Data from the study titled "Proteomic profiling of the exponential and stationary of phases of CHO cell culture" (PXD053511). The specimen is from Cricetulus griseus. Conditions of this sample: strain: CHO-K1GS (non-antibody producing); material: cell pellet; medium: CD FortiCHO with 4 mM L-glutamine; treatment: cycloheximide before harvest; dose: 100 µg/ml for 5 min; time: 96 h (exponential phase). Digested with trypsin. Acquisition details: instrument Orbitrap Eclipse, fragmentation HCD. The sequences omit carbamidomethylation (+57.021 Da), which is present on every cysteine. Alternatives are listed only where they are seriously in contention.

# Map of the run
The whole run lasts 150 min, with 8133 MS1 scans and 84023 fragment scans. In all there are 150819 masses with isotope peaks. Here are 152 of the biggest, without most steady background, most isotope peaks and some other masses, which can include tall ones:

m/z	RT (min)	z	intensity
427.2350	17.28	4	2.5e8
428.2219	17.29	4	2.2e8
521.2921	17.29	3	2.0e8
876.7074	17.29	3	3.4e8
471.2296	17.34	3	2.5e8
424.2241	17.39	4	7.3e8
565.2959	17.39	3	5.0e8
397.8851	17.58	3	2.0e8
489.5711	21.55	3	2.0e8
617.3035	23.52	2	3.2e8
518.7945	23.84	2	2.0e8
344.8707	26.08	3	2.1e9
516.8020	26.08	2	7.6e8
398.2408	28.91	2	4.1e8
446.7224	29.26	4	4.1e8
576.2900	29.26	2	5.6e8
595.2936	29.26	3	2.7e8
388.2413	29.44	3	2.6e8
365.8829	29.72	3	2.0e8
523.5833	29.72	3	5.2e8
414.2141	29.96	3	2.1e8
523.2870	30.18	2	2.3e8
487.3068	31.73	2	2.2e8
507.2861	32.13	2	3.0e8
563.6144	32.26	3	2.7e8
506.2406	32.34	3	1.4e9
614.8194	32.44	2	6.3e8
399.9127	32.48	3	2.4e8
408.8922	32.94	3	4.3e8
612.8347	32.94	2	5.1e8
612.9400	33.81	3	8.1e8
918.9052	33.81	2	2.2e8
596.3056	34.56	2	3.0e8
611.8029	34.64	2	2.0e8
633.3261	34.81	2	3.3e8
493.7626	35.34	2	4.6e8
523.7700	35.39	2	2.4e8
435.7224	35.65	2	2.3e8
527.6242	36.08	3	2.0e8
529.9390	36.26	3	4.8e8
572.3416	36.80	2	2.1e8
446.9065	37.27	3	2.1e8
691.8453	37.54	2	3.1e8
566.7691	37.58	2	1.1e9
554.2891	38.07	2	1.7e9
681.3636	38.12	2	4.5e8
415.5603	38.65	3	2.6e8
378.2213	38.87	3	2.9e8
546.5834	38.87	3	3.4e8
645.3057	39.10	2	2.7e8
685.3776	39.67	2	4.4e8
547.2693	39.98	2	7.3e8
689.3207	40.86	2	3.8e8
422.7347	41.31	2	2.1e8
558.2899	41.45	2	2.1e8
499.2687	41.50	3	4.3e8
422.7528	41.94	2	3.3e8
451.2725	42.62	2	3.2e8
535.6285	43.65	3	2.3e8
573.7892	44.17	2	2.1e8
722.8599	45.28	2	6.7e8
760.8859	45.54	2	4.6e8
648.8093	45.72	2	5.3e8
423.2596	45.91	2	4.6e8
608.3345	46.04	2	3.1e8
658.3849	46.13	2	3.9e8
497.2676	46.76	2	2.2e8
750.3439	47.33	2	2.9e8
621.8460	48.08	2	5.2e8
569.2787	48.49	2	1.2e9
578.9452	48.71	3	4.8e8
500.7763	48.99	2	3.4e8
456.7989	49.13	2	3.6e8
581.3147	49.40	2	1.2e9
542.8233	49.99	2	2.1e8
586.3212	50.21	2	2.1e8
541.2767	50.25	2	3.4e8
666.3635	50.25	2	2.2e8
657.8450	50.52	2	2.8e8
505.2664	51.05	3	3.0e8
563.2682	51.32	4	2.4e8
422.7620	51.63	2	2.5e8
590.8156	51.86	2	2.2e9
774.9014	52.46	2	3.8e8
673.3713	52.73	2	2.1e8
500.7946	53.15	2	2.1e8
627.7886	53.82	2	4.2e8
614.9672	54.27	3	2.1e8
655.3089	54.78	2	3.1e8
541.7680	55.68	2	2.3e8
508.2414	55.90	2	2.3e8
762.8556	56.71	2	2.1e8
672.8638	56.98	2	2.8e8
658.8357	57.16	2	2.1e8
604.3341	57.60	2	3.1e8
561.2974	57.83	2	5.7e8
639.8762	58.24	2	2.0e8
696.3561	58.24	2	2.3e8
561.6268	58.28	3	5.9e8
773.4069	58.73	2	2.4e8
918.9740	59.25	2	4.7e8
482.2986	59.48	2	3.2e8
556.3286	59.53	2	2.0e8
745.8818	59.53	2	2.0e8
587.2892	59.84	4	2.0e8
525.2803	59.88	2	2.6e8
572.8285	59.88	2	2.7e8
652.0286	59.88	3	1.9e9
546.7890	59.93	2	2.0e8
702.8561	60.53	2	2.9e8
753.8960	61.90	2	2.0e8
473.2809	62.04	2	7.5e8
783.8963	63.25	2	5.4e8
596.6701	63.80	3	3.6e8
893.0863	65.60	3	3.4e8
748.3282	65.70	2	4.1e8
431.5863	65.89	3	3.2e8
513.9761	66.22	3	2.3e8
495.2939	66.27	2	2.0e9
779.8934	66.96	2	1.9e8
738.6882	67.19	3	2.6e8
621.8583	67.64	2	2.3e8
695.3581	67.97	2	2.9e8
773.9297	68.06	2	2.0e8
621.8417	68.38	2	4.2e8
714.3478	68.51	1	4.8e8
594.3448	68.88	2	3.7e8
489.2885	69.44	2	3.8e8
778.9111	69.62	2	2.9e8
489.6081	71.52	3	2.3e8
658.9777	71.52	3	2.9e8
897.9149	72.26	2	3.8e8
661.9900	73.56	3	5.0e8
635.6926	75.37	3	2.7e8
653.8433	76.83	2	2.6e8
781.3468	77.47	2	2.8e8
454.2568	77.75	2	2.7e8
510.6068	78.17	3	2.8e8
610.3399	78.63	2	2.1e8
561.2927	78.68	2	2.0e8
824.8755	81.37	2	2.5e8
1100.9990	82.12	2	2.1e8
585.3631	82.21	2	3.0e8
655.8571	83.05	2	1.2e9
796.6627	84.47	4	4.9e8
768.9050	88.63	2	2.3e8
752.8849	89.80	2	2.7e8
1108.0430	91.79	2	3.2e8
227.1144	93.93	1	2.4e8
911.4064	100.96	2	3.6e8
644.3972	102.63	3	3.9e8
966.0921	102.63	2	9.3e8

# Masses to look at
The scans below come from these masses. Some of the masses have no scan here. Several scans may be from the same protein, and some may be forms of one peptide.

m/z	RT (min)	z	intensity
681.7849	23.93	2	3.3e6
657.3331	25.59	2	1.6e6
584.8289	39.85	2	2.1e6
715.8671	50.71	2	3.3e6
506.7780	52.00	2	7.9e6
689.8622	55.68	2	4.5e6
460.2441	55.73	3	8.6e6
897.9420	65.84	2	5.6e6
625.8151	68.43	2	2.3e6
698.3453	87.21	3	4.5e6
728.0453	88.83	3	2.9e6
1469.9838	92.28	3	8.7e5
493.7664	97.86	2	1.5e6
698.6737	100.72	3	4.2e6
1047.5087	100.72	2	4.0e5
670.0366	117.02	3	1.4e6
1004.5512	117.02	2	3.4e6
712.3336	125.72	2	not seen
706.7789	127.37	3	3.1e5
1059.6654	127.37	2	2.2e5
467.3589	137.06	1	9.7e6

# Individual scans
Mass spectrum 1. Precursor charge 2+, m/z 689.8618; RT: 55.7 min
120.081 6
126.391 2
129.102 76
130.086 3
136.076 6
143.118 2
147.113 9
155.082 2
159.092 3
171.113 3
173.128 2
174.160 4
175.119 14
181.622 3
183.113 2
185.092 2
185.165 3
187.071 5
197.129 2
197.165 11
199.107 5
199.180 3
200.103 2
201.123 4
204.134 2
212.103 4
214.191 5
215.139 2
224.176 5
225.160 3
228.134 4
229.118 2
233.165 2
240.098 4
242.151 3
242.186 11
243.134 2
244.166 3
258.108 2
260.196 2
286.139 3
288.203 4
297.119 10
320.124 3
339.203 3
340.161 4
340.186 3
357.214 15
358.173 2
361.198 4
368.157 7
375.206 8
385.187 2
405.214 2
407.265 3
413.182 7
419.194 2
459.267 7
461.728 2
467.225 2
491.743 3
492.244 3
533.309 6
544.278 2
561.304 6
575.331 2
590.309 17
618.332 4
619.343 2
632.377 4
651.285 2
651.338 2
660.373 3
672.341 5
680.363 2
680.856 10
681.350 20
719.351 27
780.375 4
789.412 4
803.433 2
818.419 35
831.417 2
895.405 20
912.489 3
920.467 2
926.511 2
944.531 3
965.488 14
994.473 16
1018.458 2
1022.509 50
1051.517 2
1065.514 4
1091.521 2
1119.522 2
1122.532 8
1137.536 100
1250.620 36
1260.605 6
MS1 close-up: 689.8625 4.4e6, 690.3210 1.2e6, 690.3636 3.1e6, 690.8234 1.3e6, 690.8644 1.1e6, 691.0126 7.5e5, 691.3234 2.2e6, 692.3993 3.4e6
Proposed sequence: KIDGFVEMGNIR - 99%
Source protein: Lysosome membrane protein 2 isoform X2 (Scarb2, A0A8C2QIA3)
Assignments: 175.119 y1, 288.203 y2, 459.267 y4, 590.309 y5, 719.351 y6, 818.419 y7, 965.488 y8, 1022.509 y9, 1137.536 y10, 1250.620 y11, 242.186 b2, 357.214 b3, 561.304 b5, 660.373 b6, 789.412 b7, 1091.521 b10, 1119.522 y10-18, 224.176 b2-18, 225.160 b2-17, 339.203 b3-18, 340.186 b3-17, 544.278 b5-17, 214.191 a2, 533.309 a5, 632.377 a6, 680.856 parent-18^2, 681.350 parent-17^2, 201.123 ID-28 internal, 228.134 NI internal, 229.118 ID internal, 286.139 IDG internal, 320.124 DGF internal, 419.194 DGFV internal, 120.081 immonium F

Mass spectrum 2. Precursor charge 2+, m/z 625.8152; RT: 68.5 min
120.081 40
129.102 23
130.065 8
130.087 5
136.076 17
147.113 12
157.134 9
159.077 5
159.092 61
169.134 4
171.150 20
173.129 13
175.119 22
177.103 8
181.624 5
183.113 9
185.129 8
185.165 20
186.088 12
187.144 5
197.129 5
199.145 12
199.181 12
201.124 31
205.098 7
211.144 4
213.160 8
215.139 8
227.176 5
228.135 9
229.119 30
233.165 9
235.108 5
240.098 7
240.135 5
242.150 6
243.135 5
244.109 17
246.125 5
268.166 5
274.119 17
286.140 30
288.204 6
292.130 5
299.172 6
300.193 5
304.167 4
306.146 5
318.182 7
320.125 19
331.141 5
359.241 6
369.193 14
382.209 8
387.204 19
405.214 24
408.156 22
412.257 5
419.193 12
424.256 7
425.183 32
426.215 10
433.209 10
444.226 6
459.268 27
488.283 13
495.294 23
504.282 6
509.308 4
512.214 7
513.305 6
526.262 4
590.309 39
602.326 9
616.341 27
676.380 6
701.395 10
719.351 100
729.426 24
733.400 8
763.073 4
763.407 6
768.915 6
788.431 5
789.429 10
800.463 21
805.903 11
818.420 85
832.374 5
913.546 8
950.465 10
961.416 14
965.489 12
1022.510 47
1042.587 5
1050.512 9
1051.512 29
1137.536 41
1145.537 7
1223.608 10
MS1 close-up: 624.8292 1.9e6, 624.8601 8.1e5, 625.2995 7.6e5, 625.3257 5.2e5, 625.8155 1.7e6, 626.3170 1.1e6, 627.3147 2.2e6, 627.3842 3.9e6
Against scan 1, the neutral mass is about 128.09 Da lighter. The peaks in common include that scan's y2, y4, y5, y6, y7, y8, y9 and y10. Shifted by that mass: scan 1's b3 to 229.119 (b2 here), b5 to 433.209 (b4 here).
Proposed sequence: IDGFVEMGNIR - 99%
Source protein: Lysosome membrane protein 2 isoform X2 (Scarb2, A0A8C2QIA3)
Assignments: 175.119 y1, 288.204 y2, 459.268 y4, 590.309 y5, 719.351 y6, 818.420 y7, 965.489 y8, 1022.510 y9, 1137.536 y10, 229.119 b2, 286.140 b3, 433.209 b4, 201.124 a2, 405.214 a4, 304.167 GFV internal, 320.125 DGF internal, 419.193 DGFV internal, 120.081 immonium F
Apparently also in the isolation window: LVSLVEHLHLEKDDAVVEQVAR/4 at m/z 625.60, with 213.160 b2, 300.193 b3, 602.326 y5, 701.395 y6, 800.463 y7

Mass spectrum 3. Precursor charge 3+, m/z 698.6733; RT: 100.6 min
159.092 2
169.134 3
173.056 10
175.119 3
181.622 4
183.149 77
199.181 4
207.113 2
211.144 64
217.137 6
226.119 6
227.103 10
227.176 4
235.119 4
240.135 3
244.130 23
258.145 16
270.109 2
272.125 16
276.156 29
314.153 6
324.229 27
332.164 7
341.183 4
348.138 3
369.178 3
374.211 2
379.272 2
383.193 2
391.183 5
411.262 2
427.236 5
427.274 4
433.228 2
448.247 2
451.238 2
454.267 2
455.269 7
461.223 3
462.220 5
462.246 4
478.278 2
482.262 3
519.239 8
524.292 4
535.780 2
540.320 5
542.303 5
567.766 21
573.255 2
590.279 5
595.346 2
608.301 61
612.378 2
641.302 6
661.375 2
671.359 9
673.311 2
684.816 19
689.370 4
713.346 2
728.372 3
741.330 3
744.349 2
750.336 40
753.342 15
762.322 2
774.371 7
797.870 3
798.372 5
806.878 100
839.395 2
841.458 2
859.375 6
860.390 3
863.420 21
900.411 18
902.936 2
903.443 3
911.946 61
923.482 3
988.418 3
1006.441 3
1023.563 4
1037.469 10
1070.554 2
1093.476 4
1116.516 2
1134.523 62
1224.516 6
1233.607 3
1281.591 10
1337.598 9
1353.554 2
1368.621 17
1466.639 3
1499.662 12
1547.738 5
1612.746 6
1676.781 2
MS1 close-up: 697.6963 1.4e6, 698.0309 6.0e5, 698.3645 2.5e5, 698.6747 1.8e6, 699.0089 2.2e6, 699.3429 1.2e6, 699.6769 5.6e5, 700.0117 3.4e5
Proposed sequence: N(deam)GVPIIMSFPHFYQADEK - 95%
Source protein: Lysosome membrane protein 2 isoform X2 (Scarb2, A0A8C2QIA3)
Assignments: 276.156 y2, 391.183 y3, 462.220 y4, 590.279 y5, 753.342 y6, 900.411 y7, 1037.469 y8, 519.239 y8^2, 1134.523 y9, 567.766 y9^2, 1281.591 y10, 641.302 y10^2, 1368.621 y11, 684.816 y11^2, 1499.662 y12, 750.336 y12^2, 1612.746 y13, 806.878 y13^2, 863.420 y14^2, 911.946 y15^2, 608.301 y15^3, 173.056 b2, 272.125 b3, 369.178 b4, 482.262 b5, 595.346 b6, 258.145 y2-18, 573.255 y5-17, 1116.516 y9-18, 741.330 y12-18^2, 797.870 y13-18^2, 798.372 y13-17^2, 902.936 y15-18^2, 744.349 b13-17^2, 244.130 a3, 341.183 a4, 454.267 a5, 183.149 PI-28 internal, 199.181 II-28 internal, 211.144 PI internal, 227.176 II internal, 235.119 PH internal, 314.153 IMS-18 internal, 324.229 PII internal, 332.164 IMS internal, 455.269 PIIM internal, 542.303 PIIMS internal, 673.311 PHFYQ internal, 689.370 PIIMSF internal, 903.443 y15-18^2+i

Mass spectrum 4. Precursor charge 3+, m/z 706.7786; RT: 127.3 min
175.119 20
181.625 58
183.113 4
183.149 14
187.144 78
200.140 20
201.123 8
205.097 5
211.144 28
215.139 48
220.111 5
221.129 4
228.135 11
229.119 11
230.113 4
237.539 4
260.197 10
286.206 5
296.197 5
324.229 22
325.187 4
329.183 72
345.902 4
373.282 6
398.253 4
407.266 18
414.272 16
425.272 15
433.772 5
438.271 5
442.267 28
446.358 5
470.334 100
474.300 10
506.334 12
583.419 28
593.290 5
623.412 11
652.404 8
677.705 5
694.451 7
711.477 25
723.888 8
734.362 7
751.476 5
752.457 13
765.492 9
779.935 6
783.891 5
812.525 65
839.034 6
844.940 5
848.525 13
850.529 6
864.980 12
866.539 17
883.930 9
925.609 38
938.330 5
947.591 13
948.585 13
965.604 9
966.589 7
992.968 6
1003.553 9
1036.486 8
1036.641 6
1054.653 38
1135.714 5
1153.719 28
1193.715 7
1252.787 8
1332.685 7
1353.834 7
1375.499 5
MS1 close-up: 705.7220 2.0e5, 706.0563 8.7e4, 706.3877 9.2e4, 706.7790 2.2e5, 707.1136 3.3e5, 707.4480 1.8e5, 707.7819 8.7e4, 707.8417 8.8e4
Proposed sequence: TINIPLLTVVELTQLPLLK - 99%
Source protein: Lysosome membrane protein 2 isoform X2 (Scarb2, A0A8C2QIA3)
Assignments: 260.197 y2, 373.282 y3, 187.144 y3^2, 470.334 y4, 583.419 y5, 711.477 y6, 812.525 y7, 925.609 y8, 1054.653 y9, 1153.719 y10, 1252.787 y11, 1353.834 y12, 839.034 y15^2, 215.139 b2, 329.183 b3, 442.267 b4, 652.404 b6, 765.492 b7, 866.539 b8, 965.604 b9, 1193.715 b11, 694.451 y6-17, 398.253 y7-17^2, 1036.641 y9-18, 1135.714 y10-18, 848.525 b8-18, 947.591 b9-18, 948.585 b9-17, 414.272 a4, 183.113 TV-18 internal, 183.149 IP-28 internal, 200.140 IN-28 internal, 201.123 TV internal, 211.144 IP internal, 228.135 IN internal, 229.119 VE internal, 230.113 TQ internal, 324.229 IPL internal, 325.187 NIP internal, 438.271 INIP internal, 623.412 PLLTVV internal

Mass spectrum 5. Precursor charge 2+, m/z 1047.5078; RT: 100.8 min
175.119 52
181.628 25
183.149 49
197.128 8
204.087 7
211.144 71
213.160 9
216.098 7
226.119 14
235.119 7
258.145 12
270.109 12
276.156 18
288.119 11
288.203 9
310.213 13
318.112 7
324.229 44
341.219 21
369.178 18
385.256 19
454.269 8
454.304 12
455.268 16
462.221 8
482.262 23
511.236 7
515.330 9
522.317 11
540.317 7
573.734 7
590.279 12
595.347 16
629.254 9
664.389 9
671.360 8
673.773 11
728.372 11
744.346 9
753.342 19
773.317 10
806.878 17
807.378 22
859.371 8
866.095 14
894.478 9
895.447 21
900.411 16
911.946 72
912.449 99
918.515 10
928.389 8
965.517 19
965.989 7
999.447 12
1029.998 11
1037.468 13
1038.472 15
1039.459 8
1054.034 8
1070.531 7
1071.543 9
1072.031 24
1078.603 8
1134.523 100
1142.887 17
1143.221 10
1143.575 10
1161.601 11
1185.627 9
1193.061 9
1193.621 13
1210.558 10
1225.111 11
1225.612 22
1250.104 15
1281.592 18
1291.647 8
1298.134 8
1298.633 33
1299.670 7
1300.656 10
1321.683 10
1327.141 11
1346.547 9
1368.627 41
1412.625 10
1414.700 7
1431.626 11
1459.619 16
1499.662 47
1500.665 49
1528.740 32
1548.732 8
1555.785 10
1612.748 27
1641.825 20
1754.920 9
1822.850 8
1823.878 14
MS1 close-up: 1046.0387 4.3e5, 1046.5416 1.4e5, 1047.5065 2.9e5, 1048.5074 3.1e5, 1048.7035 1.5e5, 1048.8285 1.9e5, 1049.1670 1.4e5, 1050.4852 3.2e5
Same neutral mass as scan 3, in a different charge state and at about the same time. Recurring here: scan 3's y8, y9, y10, y11, y12, y13, y13^2 and y15^2.
Proposed sequence: N(deam)GVPIIMSFPHFYQADEK - 95%
Source protein: Lysosome membrane protein 2 isoform X2 (Scarb2, A0A8C2QIA3)
Assignments: 276.156 y2, 462.221 y4, 590.279 y5, 753.342 y6, 900.411 y7, 1037.468 y8, 1134.523 y9, 1281.592 y10, 1368.627 y11, 1499.662 y12, 1612.748 y13, 806.878 y13^2, 911.946 y15^2, 369.178 b4, 482.262 b5, 595.347 b6, 258.145 y2-18, 454.269 a5, 310.213 VPI internal, 324.229 PII internal, 455.268 PIIM internal, 744.346 PHFYQA internal, 807.378 y13^2+i, 912.449 y15^2+i, 1038.472 y8+i, 1500.665 y12+i

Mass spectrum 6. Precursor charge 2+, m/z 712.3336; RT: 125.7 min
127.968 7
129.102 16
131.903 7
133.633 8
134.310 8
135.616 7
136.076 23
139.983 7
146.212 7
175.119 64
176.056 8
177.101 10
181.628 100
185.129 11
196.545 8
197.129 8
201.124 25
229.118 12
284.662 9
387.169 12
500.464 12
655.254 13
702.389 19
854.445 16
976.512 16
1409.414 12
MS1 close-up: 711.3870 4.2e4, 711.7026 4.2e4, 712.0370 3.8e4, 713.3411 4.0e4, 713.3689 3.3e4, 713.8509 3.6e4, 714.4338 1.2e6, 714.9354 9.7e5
Proposed sequence: none found

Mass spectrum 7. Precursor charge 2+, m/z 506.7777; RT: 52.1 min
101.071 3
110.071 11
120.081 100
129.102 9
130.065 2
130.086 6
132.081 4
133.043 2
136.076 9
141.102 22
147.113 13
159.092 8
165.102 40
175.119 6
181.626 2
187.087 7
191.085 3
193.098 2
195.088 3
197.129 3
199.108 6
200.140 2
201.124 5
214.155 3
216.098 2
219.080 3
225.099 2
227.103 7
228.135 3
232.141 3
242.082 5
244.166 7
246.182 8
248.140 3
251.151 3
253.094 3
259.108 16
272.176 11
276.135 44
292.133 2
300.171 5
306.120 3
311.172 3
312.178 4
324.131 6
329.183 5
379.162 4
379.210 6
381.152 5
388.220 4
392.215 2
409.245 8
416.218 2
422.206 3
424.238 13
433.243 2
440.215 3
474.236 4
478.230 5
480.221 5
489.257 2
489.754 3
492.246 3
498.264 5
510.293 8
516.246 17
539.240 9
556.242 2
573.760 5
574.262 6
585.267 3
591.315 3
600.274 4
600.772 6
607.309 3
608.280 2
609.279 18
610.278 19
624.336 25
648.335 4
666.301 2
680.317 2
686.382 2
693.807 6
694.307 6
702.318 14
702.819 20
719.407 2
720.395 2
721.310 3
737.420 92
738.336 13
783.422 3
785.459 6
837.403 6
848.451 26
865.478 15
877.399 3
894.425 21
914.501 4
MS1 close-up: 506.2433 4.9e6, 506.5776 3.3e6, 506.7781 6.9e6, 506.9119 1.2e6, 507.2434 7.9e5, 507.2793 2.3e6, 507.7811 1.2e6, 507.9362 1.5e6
Proposed sequence: FQINTYVK - 99%
Source protein: Lysosome membrane protein 2 isoform X2 (Scarb2, A0A8C2QIA3)
Assignments: 147.113 y1, 246.182 y2, 409.245 y3, 510.293 y4, 624.336 y5, 737.420 y6, 865.478 y7, 433.243 y7^2, 276.135 b2, 129.102 y1-18, 130.086 y1-17, 392.215 y3-17, 607.309 y5-17, 719.407 y6-18, 720.395 y6-17, 848.451 y7-17, 424.238 y7-18^2, 259.108 b2-17, 248.140 a2, 498.264 parent-17^2, 200.140 IN-28 internal, 216.098 NT internal, 228.135 IN internal, 311.172 INT-18 internal, 329.183 INT internal, 379.162 NTY internal, 478.230 NTYV internal, 492.246 INTY internal, 101.071 immonium Q, 120.081 immonium F, 136.076 immonium Y
Apparently also in the isolation window: LWADHGVQACFGR/3 at m/z 506.24, with 175.119 y1, 232.141 y2, 300.171 b2, 379.210 y3, 539.240 y4, 610.278 y5, 680.317 b6, 738.336 y6, 837.403 y7, 894.425 y8

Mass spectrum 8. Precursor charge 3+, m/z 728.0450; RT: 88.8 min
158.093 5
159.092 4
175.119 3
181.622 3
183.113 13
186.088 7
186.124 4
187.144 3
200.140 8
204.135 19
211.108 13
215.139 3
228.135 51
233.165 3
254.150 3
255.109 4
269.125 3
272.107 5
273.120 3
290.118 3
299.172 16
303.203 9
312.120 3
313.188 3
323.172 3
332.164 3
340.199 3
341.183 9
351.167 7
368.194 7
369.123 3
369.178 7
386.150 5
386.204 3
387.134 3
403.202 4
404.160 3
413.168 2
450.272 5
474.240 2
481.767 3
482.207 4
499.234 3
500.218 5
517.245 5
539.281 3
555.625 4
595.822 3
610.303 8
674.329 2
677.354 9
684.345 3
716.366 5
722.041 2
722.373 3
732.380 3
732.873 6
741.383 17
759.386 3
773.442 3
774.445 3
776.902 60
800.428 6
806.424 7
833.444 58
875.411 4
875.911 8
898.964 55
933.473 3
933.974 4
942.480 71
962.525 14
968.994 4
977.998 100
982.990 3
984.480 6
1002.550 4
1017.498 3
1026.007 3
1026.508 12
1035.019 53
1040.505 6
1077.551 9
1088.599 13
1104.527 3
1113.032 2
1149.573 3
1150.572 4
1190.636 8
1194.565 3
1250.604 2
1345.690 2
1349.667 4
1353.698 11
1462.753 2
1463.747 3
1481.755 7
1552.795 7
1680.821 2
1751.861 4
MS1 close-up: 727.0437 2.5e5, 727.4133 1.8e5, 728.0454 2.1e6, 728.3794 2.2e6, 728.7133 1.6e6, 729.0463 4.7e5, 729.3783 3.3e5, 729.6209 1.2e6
Proposed sequence: INASMLAQYIDRPVCFVGK - 99%
Source protein: Replication protein A 14 kDa subunit (Rpa3, G3HJH9)
Assignments: 204.135 y2, 303.203 y3, 450.272 y4, 610.303 y5, 806.424 y7, 962.525 y8, 481.767 y8^2, 1077.551 y9, 539.281 y9^2, 1190.636 y10, 595.822 y10^2, 1353.698 y11, 677.354 y11^2, 1481.755 y12, 741.383 y12^2, 1552.795 y13, 776.902 y13^2, 833.444 y14^2, 898.964 y15^2, 942.480 y16^2, 977.998 y17^2, 1035.019 y18^2, 228.135 b2, 299.172 b3, 386.204 b4, 517.245 b5, 186.124 y2-18, 1463.747 y12-18, 732.380 y12-18^2, 732.873 y12-17^2, 933.473 y16-18^2, 933.974 y16-17^2, 968.994 y17-18^2, 1026.007 y18-18^2, 1026.508 y18-17^2, 211.108 b2-17, 368.194 b4-18, 369.178 b4-17, 499.234 b5-18, 500.218 b5-17, 684.345 b7-17, 200.140 a2, 722.041 parent-18^3, 722.373 parent-17^3, 158.093 NA-28 internal, 186.088 NA internal, 255.109 NAS-18 internal, 272.107 ASM-18 internal, 273.120 NAS internal, 290.118 ASM internal, 313.188 LAQ internal, 332.164 SML internal, 403.202 ASML internal, 404.160 NASM internal

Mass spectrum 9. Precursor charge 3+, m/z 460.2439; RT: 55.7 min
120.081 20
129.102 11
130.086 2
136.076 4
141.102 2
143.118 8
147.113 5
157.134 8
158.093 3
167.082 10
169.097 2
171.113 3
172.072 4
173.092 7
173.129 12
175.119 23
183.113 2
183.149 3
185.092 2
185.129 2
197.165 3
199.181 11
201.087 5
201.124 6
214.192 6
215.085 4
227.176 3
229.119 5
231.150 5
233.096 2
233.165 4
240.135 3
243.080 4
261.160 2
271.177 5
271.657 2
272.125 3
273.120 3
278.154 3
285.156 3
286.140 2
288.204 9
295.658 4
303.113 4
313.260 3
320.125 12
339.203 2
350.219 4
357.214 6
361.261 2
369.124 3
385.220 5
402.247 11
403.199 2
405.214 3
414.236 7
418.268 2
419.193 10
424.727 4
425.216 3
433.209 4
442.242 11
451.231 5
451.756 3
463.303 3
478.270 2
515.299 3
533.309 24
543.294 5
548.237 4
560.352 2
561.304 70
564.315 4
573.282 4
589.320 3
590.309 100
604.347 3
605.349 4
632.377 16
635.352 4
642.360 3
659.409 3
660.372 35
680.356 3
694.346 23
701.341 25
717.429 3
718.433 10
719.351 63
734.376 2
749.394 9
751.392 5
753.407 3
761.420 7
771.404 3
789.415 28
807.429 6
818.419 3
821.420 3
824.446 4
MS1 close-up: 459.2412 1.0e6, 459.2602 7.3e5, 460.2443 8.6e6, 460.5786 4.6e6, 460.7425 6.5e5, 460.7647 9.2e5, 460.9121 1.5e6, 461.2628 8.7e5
Same neutral mass as scan 1, in a different charge state and at about the same time. The peaks in common include that scan's b5, b6, b7, y1, y2, y5, y6 and y7.
Proposed sequence: KIDGFVEMGNIR - 99%
Source protein: Lysosome membrane protein 2 isoform X2 (Scarb2, A0A8C2QIA3)
Assignments: 175.119 y1, 288.204 y2, 402.247 y3, 590.309 y5, 295.658 y5^2, 719.351 y6, 818.419 y7, 357.214 b3, 414.236 b4, 561.304 b5, 660.372 b6, 789.415 b7, 158.093 y1-17, 271.177 y2-17, 385.220 y3-17, 442.242 y4-17, 573.282 y5-17, 701.341 y6-18, 339.203 b3-18, 543.294 b5-18, 642.360 b6-18, 771.404 b7-18, 214.192 a2, 533.309 a5, 632.377 a6, 761.420 a7, 172.072 GN internal, 201.124 ID-28 internal, 229.119 ID internal, 285.156 GNI internal, 286.140 IDG internal, 303.113 MGN internal, 320.125 DGF internal, 419.193 DGFV internal, 433.209 IDGF internal, 120.081 immonium F

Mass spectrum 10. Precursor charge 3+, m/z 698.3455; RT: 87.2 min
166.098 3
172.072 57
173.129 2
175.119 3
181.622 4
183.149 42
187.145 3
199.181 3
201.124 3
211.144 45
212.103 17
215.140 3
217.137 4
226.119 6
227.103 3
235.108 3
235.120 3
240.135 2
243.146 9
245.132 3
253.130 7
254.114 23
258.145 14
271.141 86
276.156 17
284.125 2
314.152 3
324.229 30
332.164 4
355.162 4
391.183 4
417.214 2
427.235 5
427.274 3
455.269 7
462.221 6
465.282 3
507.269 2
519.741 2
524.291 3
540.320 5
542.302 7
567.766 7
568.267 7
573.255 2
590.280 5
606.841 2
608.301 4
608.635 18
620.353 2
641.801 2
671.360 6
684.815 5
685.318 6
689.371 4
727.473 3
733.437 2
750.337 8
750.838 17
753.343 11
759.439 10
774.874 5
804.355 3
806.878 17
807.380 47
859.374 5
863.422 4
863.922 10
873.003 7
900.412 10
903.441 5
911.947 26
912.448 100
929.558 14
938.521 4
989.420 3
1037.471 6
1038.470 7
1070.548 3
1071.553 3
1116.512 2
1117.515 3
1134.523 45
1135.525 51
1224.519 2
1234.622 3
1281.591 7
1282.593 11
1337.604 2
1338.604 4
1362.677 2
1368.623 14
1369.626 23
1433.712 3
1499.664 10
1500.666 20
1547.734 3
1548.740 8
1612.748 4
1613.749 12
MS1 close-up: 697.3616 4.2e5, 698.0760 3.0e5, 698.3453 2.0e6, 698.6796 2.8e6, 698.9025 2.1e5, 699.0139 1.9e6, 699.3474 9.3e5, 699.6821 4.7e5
Compared with scan 3, the neutral mass is about 0.98 Da lighter. Shared peaks include that scan's y11^2, y12, y12^2, y13, y13^2, y14^2, y15^2 and y15^3. Moved by the same mass: scan 3's b2 to 172.072, b3 to 271.141.
Proposed sequence: NGVPIIMSFPHFYQADEK - 99%
Source protein: Lysosome membrane protein 2 isoform X2 (Scarb2, A0A8C2QIA3)
Assignments: 276.156 y2, 391.183 y3, 462.221 y4, 590.280 y5, 753.343 y6, 900.412 y7, 1037.471 y8, 1134.523 y9, 567.766 y9^2, 1281.591 y10, 1368.623 y11, 684.815 y11^2, 1499.664 y12, 750.337 y12^2, 1612.748 y13, 806.878 y13^2, 863.422 y14^2, 911.947 y15^2, 608.301 y15^3, 172.072 b2, 271.141 b3, 258.145 y2-18, 573.255 y5-17, 1116.512 y9-18, 903.441 y15-17^2, 253.130 b3-18, 254.114 b3-17, 243.146 a3, 314.152 IMS-18 internal, 324.229 PII internal, 332.164 IMS internal, 455.269 PIIM internal, 542.302 PIIMS internal, 689.371 PIIMSF internal, 568.267 y9^2+i, 685.318 y11^2+i, 1038.470 y8+i, 1117.515 y9-18+i, 1135.525 y9+i, 1282.593 y10+i, 1369.626 y11+i

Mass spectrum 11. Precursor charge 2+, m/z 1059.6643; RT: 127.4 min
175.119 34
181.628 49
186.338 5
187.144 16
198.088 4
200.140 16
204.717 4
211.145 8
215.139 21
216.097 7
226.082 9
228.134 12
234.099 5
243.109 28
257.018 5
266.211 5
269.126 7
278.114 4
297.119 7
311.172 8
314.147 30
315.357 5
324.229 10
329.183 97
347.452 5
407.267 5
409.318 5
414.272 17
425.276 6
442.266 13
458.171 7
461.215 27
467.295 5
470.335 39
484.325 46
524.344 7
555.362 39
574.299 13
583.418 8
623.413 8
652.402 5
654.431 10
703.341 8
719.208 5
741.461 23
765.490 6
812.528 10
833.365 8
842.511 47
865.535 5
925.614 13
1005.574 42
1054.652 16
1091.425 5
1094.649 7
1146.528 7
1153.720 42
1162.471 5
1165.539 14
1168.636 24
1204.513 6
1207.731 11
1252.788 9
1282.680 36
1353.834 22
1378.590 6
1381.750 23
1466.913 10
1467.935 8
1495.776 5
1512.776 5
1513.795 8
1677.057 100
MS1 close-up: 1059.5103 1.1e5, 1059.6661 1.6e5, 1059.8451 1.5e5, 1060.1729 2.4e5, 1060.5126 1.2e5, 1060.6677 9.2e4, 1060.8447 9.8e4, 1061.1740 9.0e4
The same neutral mass as scan 4, at another charge and at about the same time. Recurring here: scan 4's y4, y5, y7, y8, y9, y10, y11 and y12.
Proposed sequence: TINIPLLTVVELTQLPLLK - 99%
Source protein: Lysosome membrane protein 2 isoform X2 (Scarb2, A0A8C2QIA3)
Assignments: 470.335 y4, 583.418 y5, 812.528 y7, 925.614 y8, 1054.652 y9, 1153.720 y10, 1252.788 y11, 1353.834 y12, 1466.913 y13, 1677.057 y15, 215.139 b2, 329.183 b3, 442.266 b4, 652.402 b6, 765.490 b7, 311.172 b3-18, 187.144 a2, 414.272 a4, 324.229 IPL internal, 425.276 PLLT internal, 524.344 PLLTV internal, 623.413 PLLTVV internal
Apparently also in the isolation window: NQAFIEMNTEEAANTMVNYYTSVAPVLR/3 at m/z 1059.51, with 175.119 y1, 243.109 b2, 314.147 b3, 461.215 b4, 484.325 y4, 555.362 y5, 574.299 b5, 654.431 y6, 703.341 b6, 741.461 y7, 842.511 y8, 1005.574 y9, 1168.636 y10, 1282.680 y11, 1378.590 b12, 1381.750 y12

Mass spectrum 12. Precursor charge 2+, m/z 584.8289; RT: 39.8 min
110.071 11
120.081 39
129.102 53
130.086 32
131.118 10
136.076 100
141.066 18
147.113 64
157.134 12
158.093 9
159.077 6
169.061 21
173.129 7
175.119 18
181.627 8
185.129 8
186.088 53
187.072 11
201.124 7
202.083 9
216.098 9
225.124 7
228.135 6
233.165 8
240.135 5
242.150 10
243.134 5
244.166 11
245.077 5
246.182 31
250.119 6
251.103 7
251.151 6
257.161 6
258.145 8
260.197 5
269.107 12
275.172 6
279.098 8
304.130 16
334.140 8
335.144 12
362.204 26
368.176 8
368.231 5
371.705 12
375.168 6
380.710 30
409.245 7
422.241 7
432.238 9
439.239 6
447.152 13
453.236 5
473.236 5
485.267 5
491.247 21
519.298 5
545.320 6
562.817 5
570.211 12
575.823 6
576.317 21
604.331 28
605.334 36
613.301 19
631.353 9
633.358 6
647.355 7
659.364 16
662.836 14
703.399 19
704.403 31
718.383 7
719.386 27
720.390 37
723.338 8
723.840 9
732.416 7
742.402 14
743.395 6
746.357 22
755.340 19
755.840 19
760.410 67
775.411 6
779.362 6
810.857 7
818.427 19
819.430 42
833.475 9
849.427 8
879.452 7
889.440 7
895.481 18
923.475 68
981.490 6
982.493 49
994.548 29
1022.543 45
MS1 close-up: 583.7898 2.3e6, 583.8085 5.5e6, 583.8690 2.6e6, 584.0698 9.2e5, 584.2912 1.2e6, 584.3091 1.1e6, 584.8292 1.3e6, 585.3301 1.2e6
Against scan 7, the neutral mass is about 156.10 Da heavier. The peaks in common include scan 7's y1, y2 and y3. Shifted by that mass: scan 7's b2 to 432.238 (b3 here).
Proposed sequence: RFQINTYVK - 99%
Source protein: Lysosome membrane protein 2 isoform X2 (Scarb2, A0A8C2QIA3)
Assignments: 147.113 y1, 246.182 y2, 409.245 y3, 432.238 b3, 545.320 b4, 659.364 b5, 760.410 b6, 380.710 b6^2, 923.475 b7, 1022.543 b8, 129.102 y1-18, 130.086 y1-17, 720.390 y6-17, 742.402 b6-18, 371.705 b6-18^2, 453.236 b7-18^2, 732.416 a6, 895.481 a7, 994.548 a8, 575.823 parent-18^2, 576.317 parent-17^2, 120.081 immonium F, 136.076 immonium Y

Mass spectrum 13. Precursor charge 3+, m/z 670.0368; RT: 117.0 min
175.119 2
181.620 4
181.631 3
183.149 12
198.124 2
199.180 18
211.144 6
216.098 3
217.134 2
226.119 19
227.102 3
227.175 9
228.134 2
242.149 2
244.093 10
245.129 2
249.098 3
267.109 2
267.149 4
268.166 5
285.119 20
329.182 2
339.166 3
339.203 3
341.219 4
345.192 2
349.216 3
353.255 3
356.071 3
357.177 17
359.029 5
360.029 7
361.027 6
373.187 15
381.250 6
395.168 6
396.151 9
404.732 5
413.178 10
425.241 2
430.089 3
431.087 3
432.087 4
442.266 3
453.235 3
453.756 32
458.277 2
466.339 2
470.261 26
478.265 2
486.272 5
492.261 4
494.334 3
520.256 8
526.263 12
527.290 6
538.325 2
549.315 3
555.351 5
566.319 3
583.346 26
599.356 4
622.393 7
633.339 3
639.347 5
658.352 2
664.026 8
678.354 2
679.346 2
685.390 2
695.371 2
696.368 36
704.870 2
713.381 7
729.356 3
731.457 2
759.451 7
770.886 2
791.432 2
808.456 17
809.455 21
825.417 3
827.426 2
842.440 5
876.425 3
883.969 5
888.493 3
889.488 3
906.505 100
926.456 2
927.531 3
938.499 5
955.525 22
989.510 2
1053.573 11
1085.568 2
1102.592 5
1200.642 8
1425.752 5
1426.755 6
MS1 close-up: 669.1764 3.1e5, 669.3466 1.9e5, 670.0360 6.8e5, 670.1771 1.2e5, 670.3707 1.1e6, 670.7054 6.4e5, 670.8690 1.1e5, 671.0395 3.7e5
Proposed sequence: IINELPQFFPLGLIQHE - 99%
Source protein: Replication protein A 14 kDa subunit (Rpa3, G3HJH9)
Assignments: 285.119 y2, 413.178 y3, 526.263 y4, 639.347 y5, 696.368 y6, 809.455 y7, 906.505 y8, 453.756 y8^2, 1053.573 y9, 527.290 y9^2, 1200.642 y10, 1425.752 y12, 713.381 y12^2, 227.175 b2, 341.219 b3, 470.261 b4, 583.346 b5, 808.456 b7, 955.525 b8, 1102.592 b9, 267.109 y2-18, 395.168 y3-18, 396.151 y3-17, 678.354 y6-18, 679.346 y6-17, 888.493 y8-18, 704.870 y12-17^2, 453.235 b4-17, 566.319 b5-17, 791.432 b7-17, 938.499 b8-17, 1085.568 b9-17, 199.180 a2, 442.266 a4, 555.351 a5, 927.531 a8, 664.026 parent-18^3, 183.149 LP-28 internal, 198.124 PQ-28 internal, 211.144 LP internal, 216.098 NE-28 internal, 217.134 FP-28 internal, 226.119 PQ internal, 228.134 IN internal, 242.149 IQ internal, 244.093 NE internal, 245.129 FP internal, 268.166 PLG internal, 339.166 INE-18 internal, 339.203 LPQ internal, 357.177 INE internal, 373.187 PQF internal, 381.250 PLGL internal, 486.272 LPQF internal, 494.334 PLGLI internal, 520.256 PQFF internal, 622.393 PLGLIQ internal, 1426.755 y12+i

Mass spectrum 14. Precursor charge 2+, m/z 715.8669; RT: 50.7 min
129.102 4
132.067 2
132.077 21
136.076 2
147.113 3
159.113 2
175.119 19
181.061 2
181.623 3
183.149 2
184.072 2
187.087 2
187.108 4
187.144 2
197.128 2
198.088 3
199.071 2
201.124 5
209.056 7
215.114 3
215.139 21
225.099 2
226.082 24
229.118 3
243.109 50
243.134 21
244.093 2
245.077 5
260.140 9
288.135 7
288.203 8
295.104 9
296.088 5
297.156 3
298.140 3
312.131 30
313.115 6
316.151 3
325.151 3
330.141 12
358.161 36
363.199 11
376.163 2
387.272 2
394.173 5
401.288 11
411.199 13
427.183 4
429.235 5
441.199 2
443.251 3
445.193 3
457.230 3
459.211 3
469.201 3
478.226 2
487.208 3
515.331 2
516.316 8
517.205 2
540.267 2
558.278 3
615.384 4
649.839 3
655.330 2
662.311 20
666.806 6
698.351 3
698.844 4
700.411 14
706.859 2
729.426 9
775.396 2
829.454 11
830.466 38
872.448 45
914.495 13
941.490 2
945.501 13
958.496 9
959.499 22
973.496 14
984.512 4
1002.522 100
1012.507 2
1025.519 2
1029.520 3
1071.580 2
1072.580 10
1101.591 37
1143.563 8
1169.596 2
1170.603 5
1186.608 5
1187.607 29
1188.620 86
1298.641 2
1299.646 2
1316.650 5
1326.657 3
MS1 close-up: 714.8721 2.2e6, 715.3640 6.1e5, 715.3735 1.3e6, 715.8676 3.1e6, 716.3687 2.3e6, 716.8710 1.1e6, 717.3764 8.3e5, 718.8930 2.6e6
Proposed sequence: NQSVGDTNVDLIR - 99%
Source protein: Lysosome membrane protein 2 isoform X2 (Scarb2, A0A8C2QIA3)
Assignments: 175.119 y1, 288.203 y2, 401.288 y3, 516.316 y4, 615.384 y5, 729.426 y6, 830.466 y7, 945.501 y8, 1002.522 y9, 1101.591 y10, 1188.620 y11, 243.109 b2, 330.141 b3, 984.512 y9-18, 1170.603 y11-18, 1299.646 y12-17, 649.839 y12-18^2, 225.099 b2-18, 226.082 b2-17, 312.131 b3-18, 313.115 b3-17, 411.199 b4-18, 469.201 b5-17, 215.114 a2, 706.859 parent-18^2, 159.113 SV-28 internal, 187.108 SV internal, 201.124 DL-28 internal, 229.118 DL internal
Apparently also in the isolation window: IEDLEEGQQVIR/2 at m/z 714.87, with 243.134 b2, 358.161 b3, 387.272 y3, 515.331 y4, 700.411 y6, 829.454 y7, 958.496 y8, 1071.580 y9, 1186.608 y10

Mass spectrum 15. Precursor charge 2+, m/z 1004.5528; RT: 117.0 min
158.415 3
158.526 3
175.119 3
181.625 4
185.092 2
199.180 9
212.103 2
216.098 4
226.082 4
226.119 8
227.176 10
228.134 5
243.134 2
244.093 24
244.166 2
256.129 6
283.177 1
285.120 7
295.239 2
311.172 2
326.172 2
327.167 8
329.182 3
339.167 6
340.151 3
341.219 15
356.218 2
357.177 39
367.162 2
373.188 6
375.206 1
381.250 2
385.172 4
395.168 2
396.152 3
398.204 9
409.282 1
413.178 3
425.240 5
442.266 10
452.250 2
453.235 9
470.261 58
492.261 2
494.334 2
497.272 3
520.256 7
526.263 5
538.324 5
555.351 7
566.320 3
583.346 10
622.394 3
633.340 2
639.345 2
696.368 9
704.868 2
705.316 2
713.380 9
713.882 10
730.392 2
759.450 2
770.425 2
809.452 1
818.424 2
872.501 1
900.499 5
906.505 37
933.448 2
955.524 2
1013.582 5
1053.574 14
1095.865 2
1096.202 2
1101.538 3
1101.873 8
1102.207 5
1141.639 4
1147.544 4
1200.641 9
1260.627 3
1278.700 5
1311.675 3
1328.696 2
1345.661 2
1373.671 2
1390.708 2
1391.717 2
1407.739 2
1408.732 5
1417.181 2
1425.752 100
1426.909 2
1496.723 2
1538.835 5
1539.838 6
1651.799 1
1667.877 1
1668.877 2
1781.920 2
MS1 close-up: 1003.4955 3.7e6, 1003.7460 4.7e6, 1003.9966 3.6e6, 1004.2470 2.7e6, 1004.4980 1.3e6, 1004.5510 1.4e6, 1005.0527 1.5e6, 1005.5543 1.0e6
Same neutral mass as scan 13, at another charge and at about the same time. Shared peaks include scan 13's y5, y6, y7, y8, y9, y10, y12 and y12^2.
Proposed sequence: IINELPQFFPLGLIQHE - 99%
Source protein: Replication protein A 14 kDa subunit (Rpa3, G3HJH9)
Assignments: 285.120 y2, 413.178 y3, 526.263 y4, 639.345 y5, 696.368 y6, 809.452 y7, 906.505 y8, 1053.574 y9, 1200.641 y10, 1328.696 y11, 1425.752 y12, 713.380 y12^2, 1538.835 y13, 1667.877 y14, 1781.920 y15, 227.176 b2, 341.219 b3, 470.261 b4, 583.346 b5, 955.524 b8, 395.168 y3-18, 396.152 y3-17, 1311.675 y11-17, 1407.739 y12-18, 1408.732 y12-17, 704.868 y12-17^2, 452.250 b4-18, 453.235 b4-17, 566.320 b5-17, 199.180 a2, 442.266 a4, 555.351 a5, 216.098 NE-28 internal, 226.082 NE-18 internal, 226.119 PQ internal, 228.134 IN internal, 243.134 EL internal, 244.093 NE internal, 339.167 INE-18 internal, 357.177 INE internal, 373.188 PQF internal, 381.250 PLGL internal, 494.334 PLGLI internal, 520.256 PQFF internal, 622.394 PLGLIQ internal, 730.392 PQFFPL internal, 713.882 y12^2+i, 1539.838 y13+i, 1668.877 y14+i
Apparently also in the isolation window: EDPQEEEKMPDPLDVIDVDWSGLMPK/3 at m/z 1004.80, with 244.166 y2, 375.206 y3, 818.424 y7, 933.448 y8, 1147.544 y10, 1260.627 y11

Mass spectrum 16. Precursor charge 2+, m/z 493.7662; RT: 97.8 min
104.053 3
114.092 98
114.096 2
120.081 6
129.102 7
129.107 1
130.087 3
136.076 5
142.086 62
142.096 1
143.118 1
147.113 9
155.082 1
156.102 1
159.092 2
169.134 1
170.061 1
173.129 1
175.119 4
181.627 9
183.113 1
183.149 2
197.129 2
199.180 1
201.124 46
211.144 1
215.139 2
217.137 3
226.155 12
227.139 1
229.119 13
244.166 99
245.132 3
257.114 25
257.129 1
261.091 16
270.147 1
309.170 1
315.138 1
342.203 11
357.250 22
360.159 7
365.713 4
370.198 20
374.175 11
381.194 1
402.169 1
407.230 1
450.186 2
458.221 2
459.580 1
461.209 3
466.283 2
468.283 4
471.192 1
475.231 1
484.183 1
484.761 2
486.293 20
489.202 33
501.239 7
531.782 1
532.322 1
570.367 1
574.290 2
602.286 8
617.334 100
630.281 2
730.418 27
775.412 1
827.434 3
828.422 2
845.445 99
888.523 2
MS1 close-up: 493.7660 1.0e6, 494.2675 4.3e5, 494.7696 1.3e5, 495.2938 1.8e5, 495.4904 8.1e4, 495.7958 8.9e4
Proposed sequence: (ac)-VDIMELPK - 99%
Source protein: Replication protein A 14 kDa subunit (Rpa3, G3HJH9)
Assignments: 147.113 y1, 244.166 y2, 357.250 y3, 486.293 y4, 617.334 y5, 309.170 y5^2, 730.418 y6, 365.713 y6^2, 845.445 y7, 142.086 b1, 257.114 b2, 370.198 b3, 501.239 b4, 630.281 b5, 129.102 y1-18, 130.087 y1-17, 226.155 y2-18, 227.139 y2-17, 468.283 y4-18, 827.434 y7-18, 828.422 y7-17, 114.092 a1, 229.119 a2, 342.203 a3, 602.286 a5, 484.761 parent-18^2, 183.149 LP-28 internal, 211.144 LP internal, 217.137 IM-28 internal, 245.132 IM internal, 261.091 ME internal, 360.159 DIM internal, 374.175 IME internal, 489.202 DIME internal, 104.053 immonium M

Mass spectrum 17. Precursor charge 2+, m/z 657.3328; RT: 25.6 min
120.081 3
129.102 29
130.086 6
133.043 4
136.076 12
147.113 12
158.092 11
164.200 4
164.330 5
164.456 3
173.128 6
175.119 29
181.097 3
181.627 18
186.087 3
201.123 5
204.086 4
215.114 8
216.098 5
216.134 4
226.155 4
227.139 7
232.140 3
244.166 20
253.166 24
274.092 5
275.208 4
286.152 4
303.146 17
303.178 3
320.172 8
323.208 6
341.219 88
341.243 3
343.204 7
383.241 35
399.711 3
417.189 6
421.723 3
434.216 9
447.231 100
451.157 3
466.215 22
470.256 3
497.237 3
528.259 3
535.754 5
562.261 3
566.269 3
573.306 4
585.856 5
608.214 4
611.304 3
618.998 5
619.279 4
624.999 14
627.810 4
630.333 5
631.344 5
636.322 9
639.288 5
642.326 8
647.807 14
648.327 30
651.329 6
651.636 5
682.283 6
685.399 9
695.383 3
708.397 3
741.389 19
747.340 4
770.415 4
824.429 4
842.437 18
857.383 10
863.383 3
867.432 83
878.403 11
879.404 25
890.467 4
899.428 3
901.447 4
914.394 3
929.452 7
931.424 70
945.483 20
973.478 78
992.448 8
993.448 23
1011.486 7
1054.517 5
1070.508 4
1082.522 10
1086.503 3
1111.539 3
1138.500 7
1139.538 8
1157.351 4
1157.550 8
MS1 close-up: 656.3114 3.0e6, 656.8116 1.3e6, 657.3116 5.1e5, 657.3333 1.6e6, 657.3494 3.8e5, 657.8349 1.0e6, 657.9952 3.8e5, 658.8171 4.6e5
Proposed sequence: (ac)-ALRPSQGDGSAGR - 99%
Source protein: TBC1 domain family member 20 (Tbc1d20, A0A8C2M8N8)
Assignments: 175.119 y1, 232.140 y2, 303.178 y3, 447.231 y5, 562.261 y6, 619.279 y7, 747.340 y8, 931.424 y10, 466.215 y10^2, 227.139 b2, 383.241 b3, 695.383 b6, 867.432 b8, 434.216 b8^2, 1011.486 b10, 1082.522 b11, 1139.538 b12, 158.092 y1-17, 215.114 y2-17, 286.152 y3-17, 914.394 y10-17, 1070.508 y11-17, 535.754 y11-17^2, 497.237 b10-18^2, 648.327 parent-18^2, 216.098 GSA internal

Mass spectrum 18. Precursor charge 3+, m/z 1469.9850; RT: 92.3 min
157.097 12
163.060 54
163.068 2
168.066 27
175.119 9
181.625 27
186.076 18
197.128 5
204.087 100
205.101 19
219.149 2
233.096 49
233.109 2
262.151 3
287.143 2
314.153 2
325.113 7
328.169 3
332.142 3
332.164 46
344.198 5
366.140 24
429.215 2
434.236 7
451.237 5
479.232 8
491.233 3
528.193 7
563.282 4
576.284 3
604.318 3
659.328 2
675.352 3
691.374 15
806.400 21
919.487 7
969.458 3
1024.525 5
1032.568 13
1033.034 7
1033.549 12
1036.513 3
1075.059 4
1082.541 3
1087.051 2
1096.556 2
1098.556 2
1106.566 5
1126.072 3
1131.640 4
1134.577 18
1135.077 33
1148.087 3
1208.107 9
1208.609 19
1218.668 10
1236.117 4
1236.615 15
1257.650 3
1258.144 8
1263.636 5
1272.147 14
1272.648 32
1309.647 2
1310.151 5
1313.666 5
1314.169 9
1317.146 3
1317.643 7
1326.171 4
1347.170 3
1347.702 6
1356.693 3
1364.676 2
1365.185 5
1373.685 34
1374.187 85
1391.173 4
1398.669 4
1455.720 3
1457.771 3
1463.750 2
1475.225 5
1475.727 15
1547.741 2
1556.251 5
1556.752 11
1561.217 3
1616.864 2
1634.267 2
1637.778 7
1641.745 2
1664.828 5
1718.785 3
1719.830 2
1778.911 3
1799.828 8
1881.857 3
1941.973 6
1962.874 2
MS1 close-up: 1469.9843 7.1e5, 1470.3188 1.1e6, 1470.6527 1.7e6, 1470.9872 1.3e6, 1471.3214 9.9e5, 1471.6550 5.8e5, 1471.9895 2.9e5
Proposed sequence: TMVFPVMYLN(HexNAc2Hex9)ESVLIDKETASR - 90%
Source protein: Lysosome membrane protein 2 isoform X2 (Scarb2, A0A8C2QIA3)
Assignments: 175.119 y1, 262.151 y2, 434.236 y4, 563.282 y5, 691.374 y6, 919.487 y8, 1032.568 y9, 1131.640 y10, 1218.668 y11, 1347.702 y12, 1033.034 y18^2, 1106.566 y19^2, 233.096 b2, 332.164 b3, 479.232 b4, 576.284 b5, 675.352 b6, 806.400 b7, 969.458 b8, 1082.541 b9, 451.237 y8-18^2, 1024.525 y18-17^2, 314.153 b3-18, 205.101 a2, 168.066 oxonium HexNAc-2H2O, 186.076 oxonium HexNAc-H2O, 204.087 oxonium HexNAc, 366.140 oxonium HexHexNAc, 528.193 oxonium Hex2HexNAc, 1272.147 Y0^2, 1373.685 Y1^2, 1475.225 Y2^2, 1556.251 Y3^2, 197.128 PV internal, 328.169 PVM internal, 344.198 VFP internal, 491.233 PVMY internal, 604.318 PVMYL internal, 1272.648 Y0^2+i, 1374.187 Y1^2+i, 1475.727 Y2^2+i, 1556.752 Y3^2+i

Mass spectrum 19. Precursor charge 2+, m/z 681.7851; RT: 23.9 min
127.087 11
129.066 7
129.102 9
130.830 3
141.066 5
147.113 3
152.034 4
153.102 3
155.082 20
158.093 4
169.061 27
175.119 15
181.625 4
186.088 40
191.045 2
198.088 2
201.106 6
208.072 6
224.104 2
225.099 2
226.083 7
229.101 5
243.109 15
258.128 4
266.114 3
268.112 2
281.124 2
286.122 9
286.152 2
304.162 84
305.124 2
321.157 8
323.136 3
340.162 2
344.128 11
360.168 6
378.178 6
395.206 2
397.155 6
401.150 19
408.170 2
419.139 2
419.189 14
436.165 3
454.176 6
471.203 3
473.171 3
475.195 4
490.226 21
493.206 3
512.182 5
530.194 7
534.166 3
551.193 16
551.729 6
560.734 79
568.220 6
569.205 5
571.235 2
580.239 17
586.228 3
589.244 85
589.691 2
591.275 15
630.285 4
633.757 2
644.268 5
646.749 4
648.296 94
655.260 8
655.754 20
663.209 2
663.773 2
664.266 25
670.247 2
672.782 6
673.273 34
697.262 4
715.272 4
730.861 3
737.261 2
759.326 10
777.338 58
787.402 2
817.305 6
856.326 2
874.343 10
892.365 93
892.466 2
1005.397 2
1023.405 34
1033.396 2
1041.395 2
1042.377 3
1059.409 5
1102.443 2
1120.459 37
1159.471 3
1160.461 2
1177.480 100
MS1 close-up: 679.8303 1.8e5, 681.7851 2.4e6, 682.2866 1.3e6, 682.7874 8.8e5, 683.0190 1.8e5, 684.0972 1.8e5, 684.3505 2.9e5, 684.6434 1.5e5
Proposed sequence: GQGPMDEGTADER - 99%
Source protein: Lysosome membrane protein 2 isoform X2 (Scarb2, A0A8C2QIA3)
Assignments: 175.119 y1, 304.162 y2, 419.189 y3, 490.226 y4, 591.275 y5, 648.296 y6, 777.338 y7, 892.365 y8, 1023.405 y9, 1120.459 y10, 560.734 y10^2, 1177.480 y11, 589.244 y11^2, 186.088 b2, 243.109 b3, 340.162 b4, 471.203 b5, 586.228 b6, 715.272 b7, 1059.409 b11, 286.152 y2-18, 630.285 y6-18, 759.326 y7-18, 1005.397 y9-18, 1102.443 y10-18, 551.729 y10-18^2, 1159.471 y11-18, 1160.461 y11-17, 580.239 y11-18^2, 644.268 y12-18^2, 169.061 b2-17, 225.099 b3-18, 226.083 b3-17, 323.136 b4-17, 454.176 b5-17, 568.220 b6-18, 569.205 b6-17, 697.262 b7-18, 1041.395 b11-18, 1042.377 b11-17, 158.093 a2, 672.782 parent-18^2, 673.273 parent-17^2, 127.087 GP-28 internal, 155.082 GP internal, 201.106 PM-28 internal, 229.101 PM internal, 286.122 GPM internal, 344.128 PMD internal, 401.150 GPMD internal, 473.171 PMDE internal, 530.194 PMDEG internal

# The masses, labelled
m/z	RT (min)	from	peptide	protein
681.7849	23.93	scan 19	GQGPMDEGTADER	Scarb2
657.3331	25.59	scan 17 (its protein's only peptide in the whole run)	(ac)-ALRPSQGDGSAGR	Tbc1d20 (rests on one peptide)
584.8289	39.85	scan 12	RFQINTYVK	Scarb2
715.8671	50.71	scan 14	NQSVGDTNVDLIR	Scarb2
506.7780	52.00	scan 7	FQINTYVK	Scarb2
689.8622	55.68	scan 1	KIDGFVEMGNIR	Scarb2
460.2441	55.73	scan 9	KIDGFVEMGNIR	Scarb2
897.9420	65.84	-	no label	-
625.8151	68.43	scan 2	IDGFVEMGNIR	Scarb2
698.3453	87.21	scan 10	NGVPIIMSFPHFYQADEK	Scarb2
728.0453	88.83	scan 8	INASMLAQYIDRPVCFVGK	Rpa3
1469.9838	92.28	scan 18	TMVFPVMYLN(HexNAc2Hex9)ESVLIDKETASR	Scarb2
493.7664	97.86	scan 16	(ac)-VDIMELPK	Rpa3
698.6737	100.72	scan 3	N(deam)GVPIIMSFPHFYQADEK	Scarb2
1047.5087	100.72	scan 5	N(deam)GVPIIMSFPHFYQADEK	Scarb2
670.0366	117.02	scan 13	IINELPQFFPLGLIQHE	Rpa3
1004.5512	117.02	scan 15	IINELPQFFPLGLIQHE	Rpa3
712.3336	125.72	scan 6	no label	-
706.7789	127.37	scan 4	TINIPLLTVVELTQLPLLK	Scarb2
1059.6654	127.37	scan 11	TINIPLLTVVELTQLPLLK	Scarb2
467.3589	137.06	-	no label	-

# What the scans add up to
- Scans 1, 2, 3, 4, 5, 7, 9, 10, 11, 12, 14, 18 and 19: 9 peptides of Lysosome membrane protein 2 isoform X2 (Scarb2, A0A8C2QIA3). These scans cover residues 122-153, 331-348, 382-424 and 460-472 of its 478 residues.
- Scans 8, 13, 15 and 16: 3 peptides of Replication protein A 14 kDa subunit (Rpa3, G3HJH9). These scans cover residues 2-9, 12-30 and 105-121 of its 121 residues.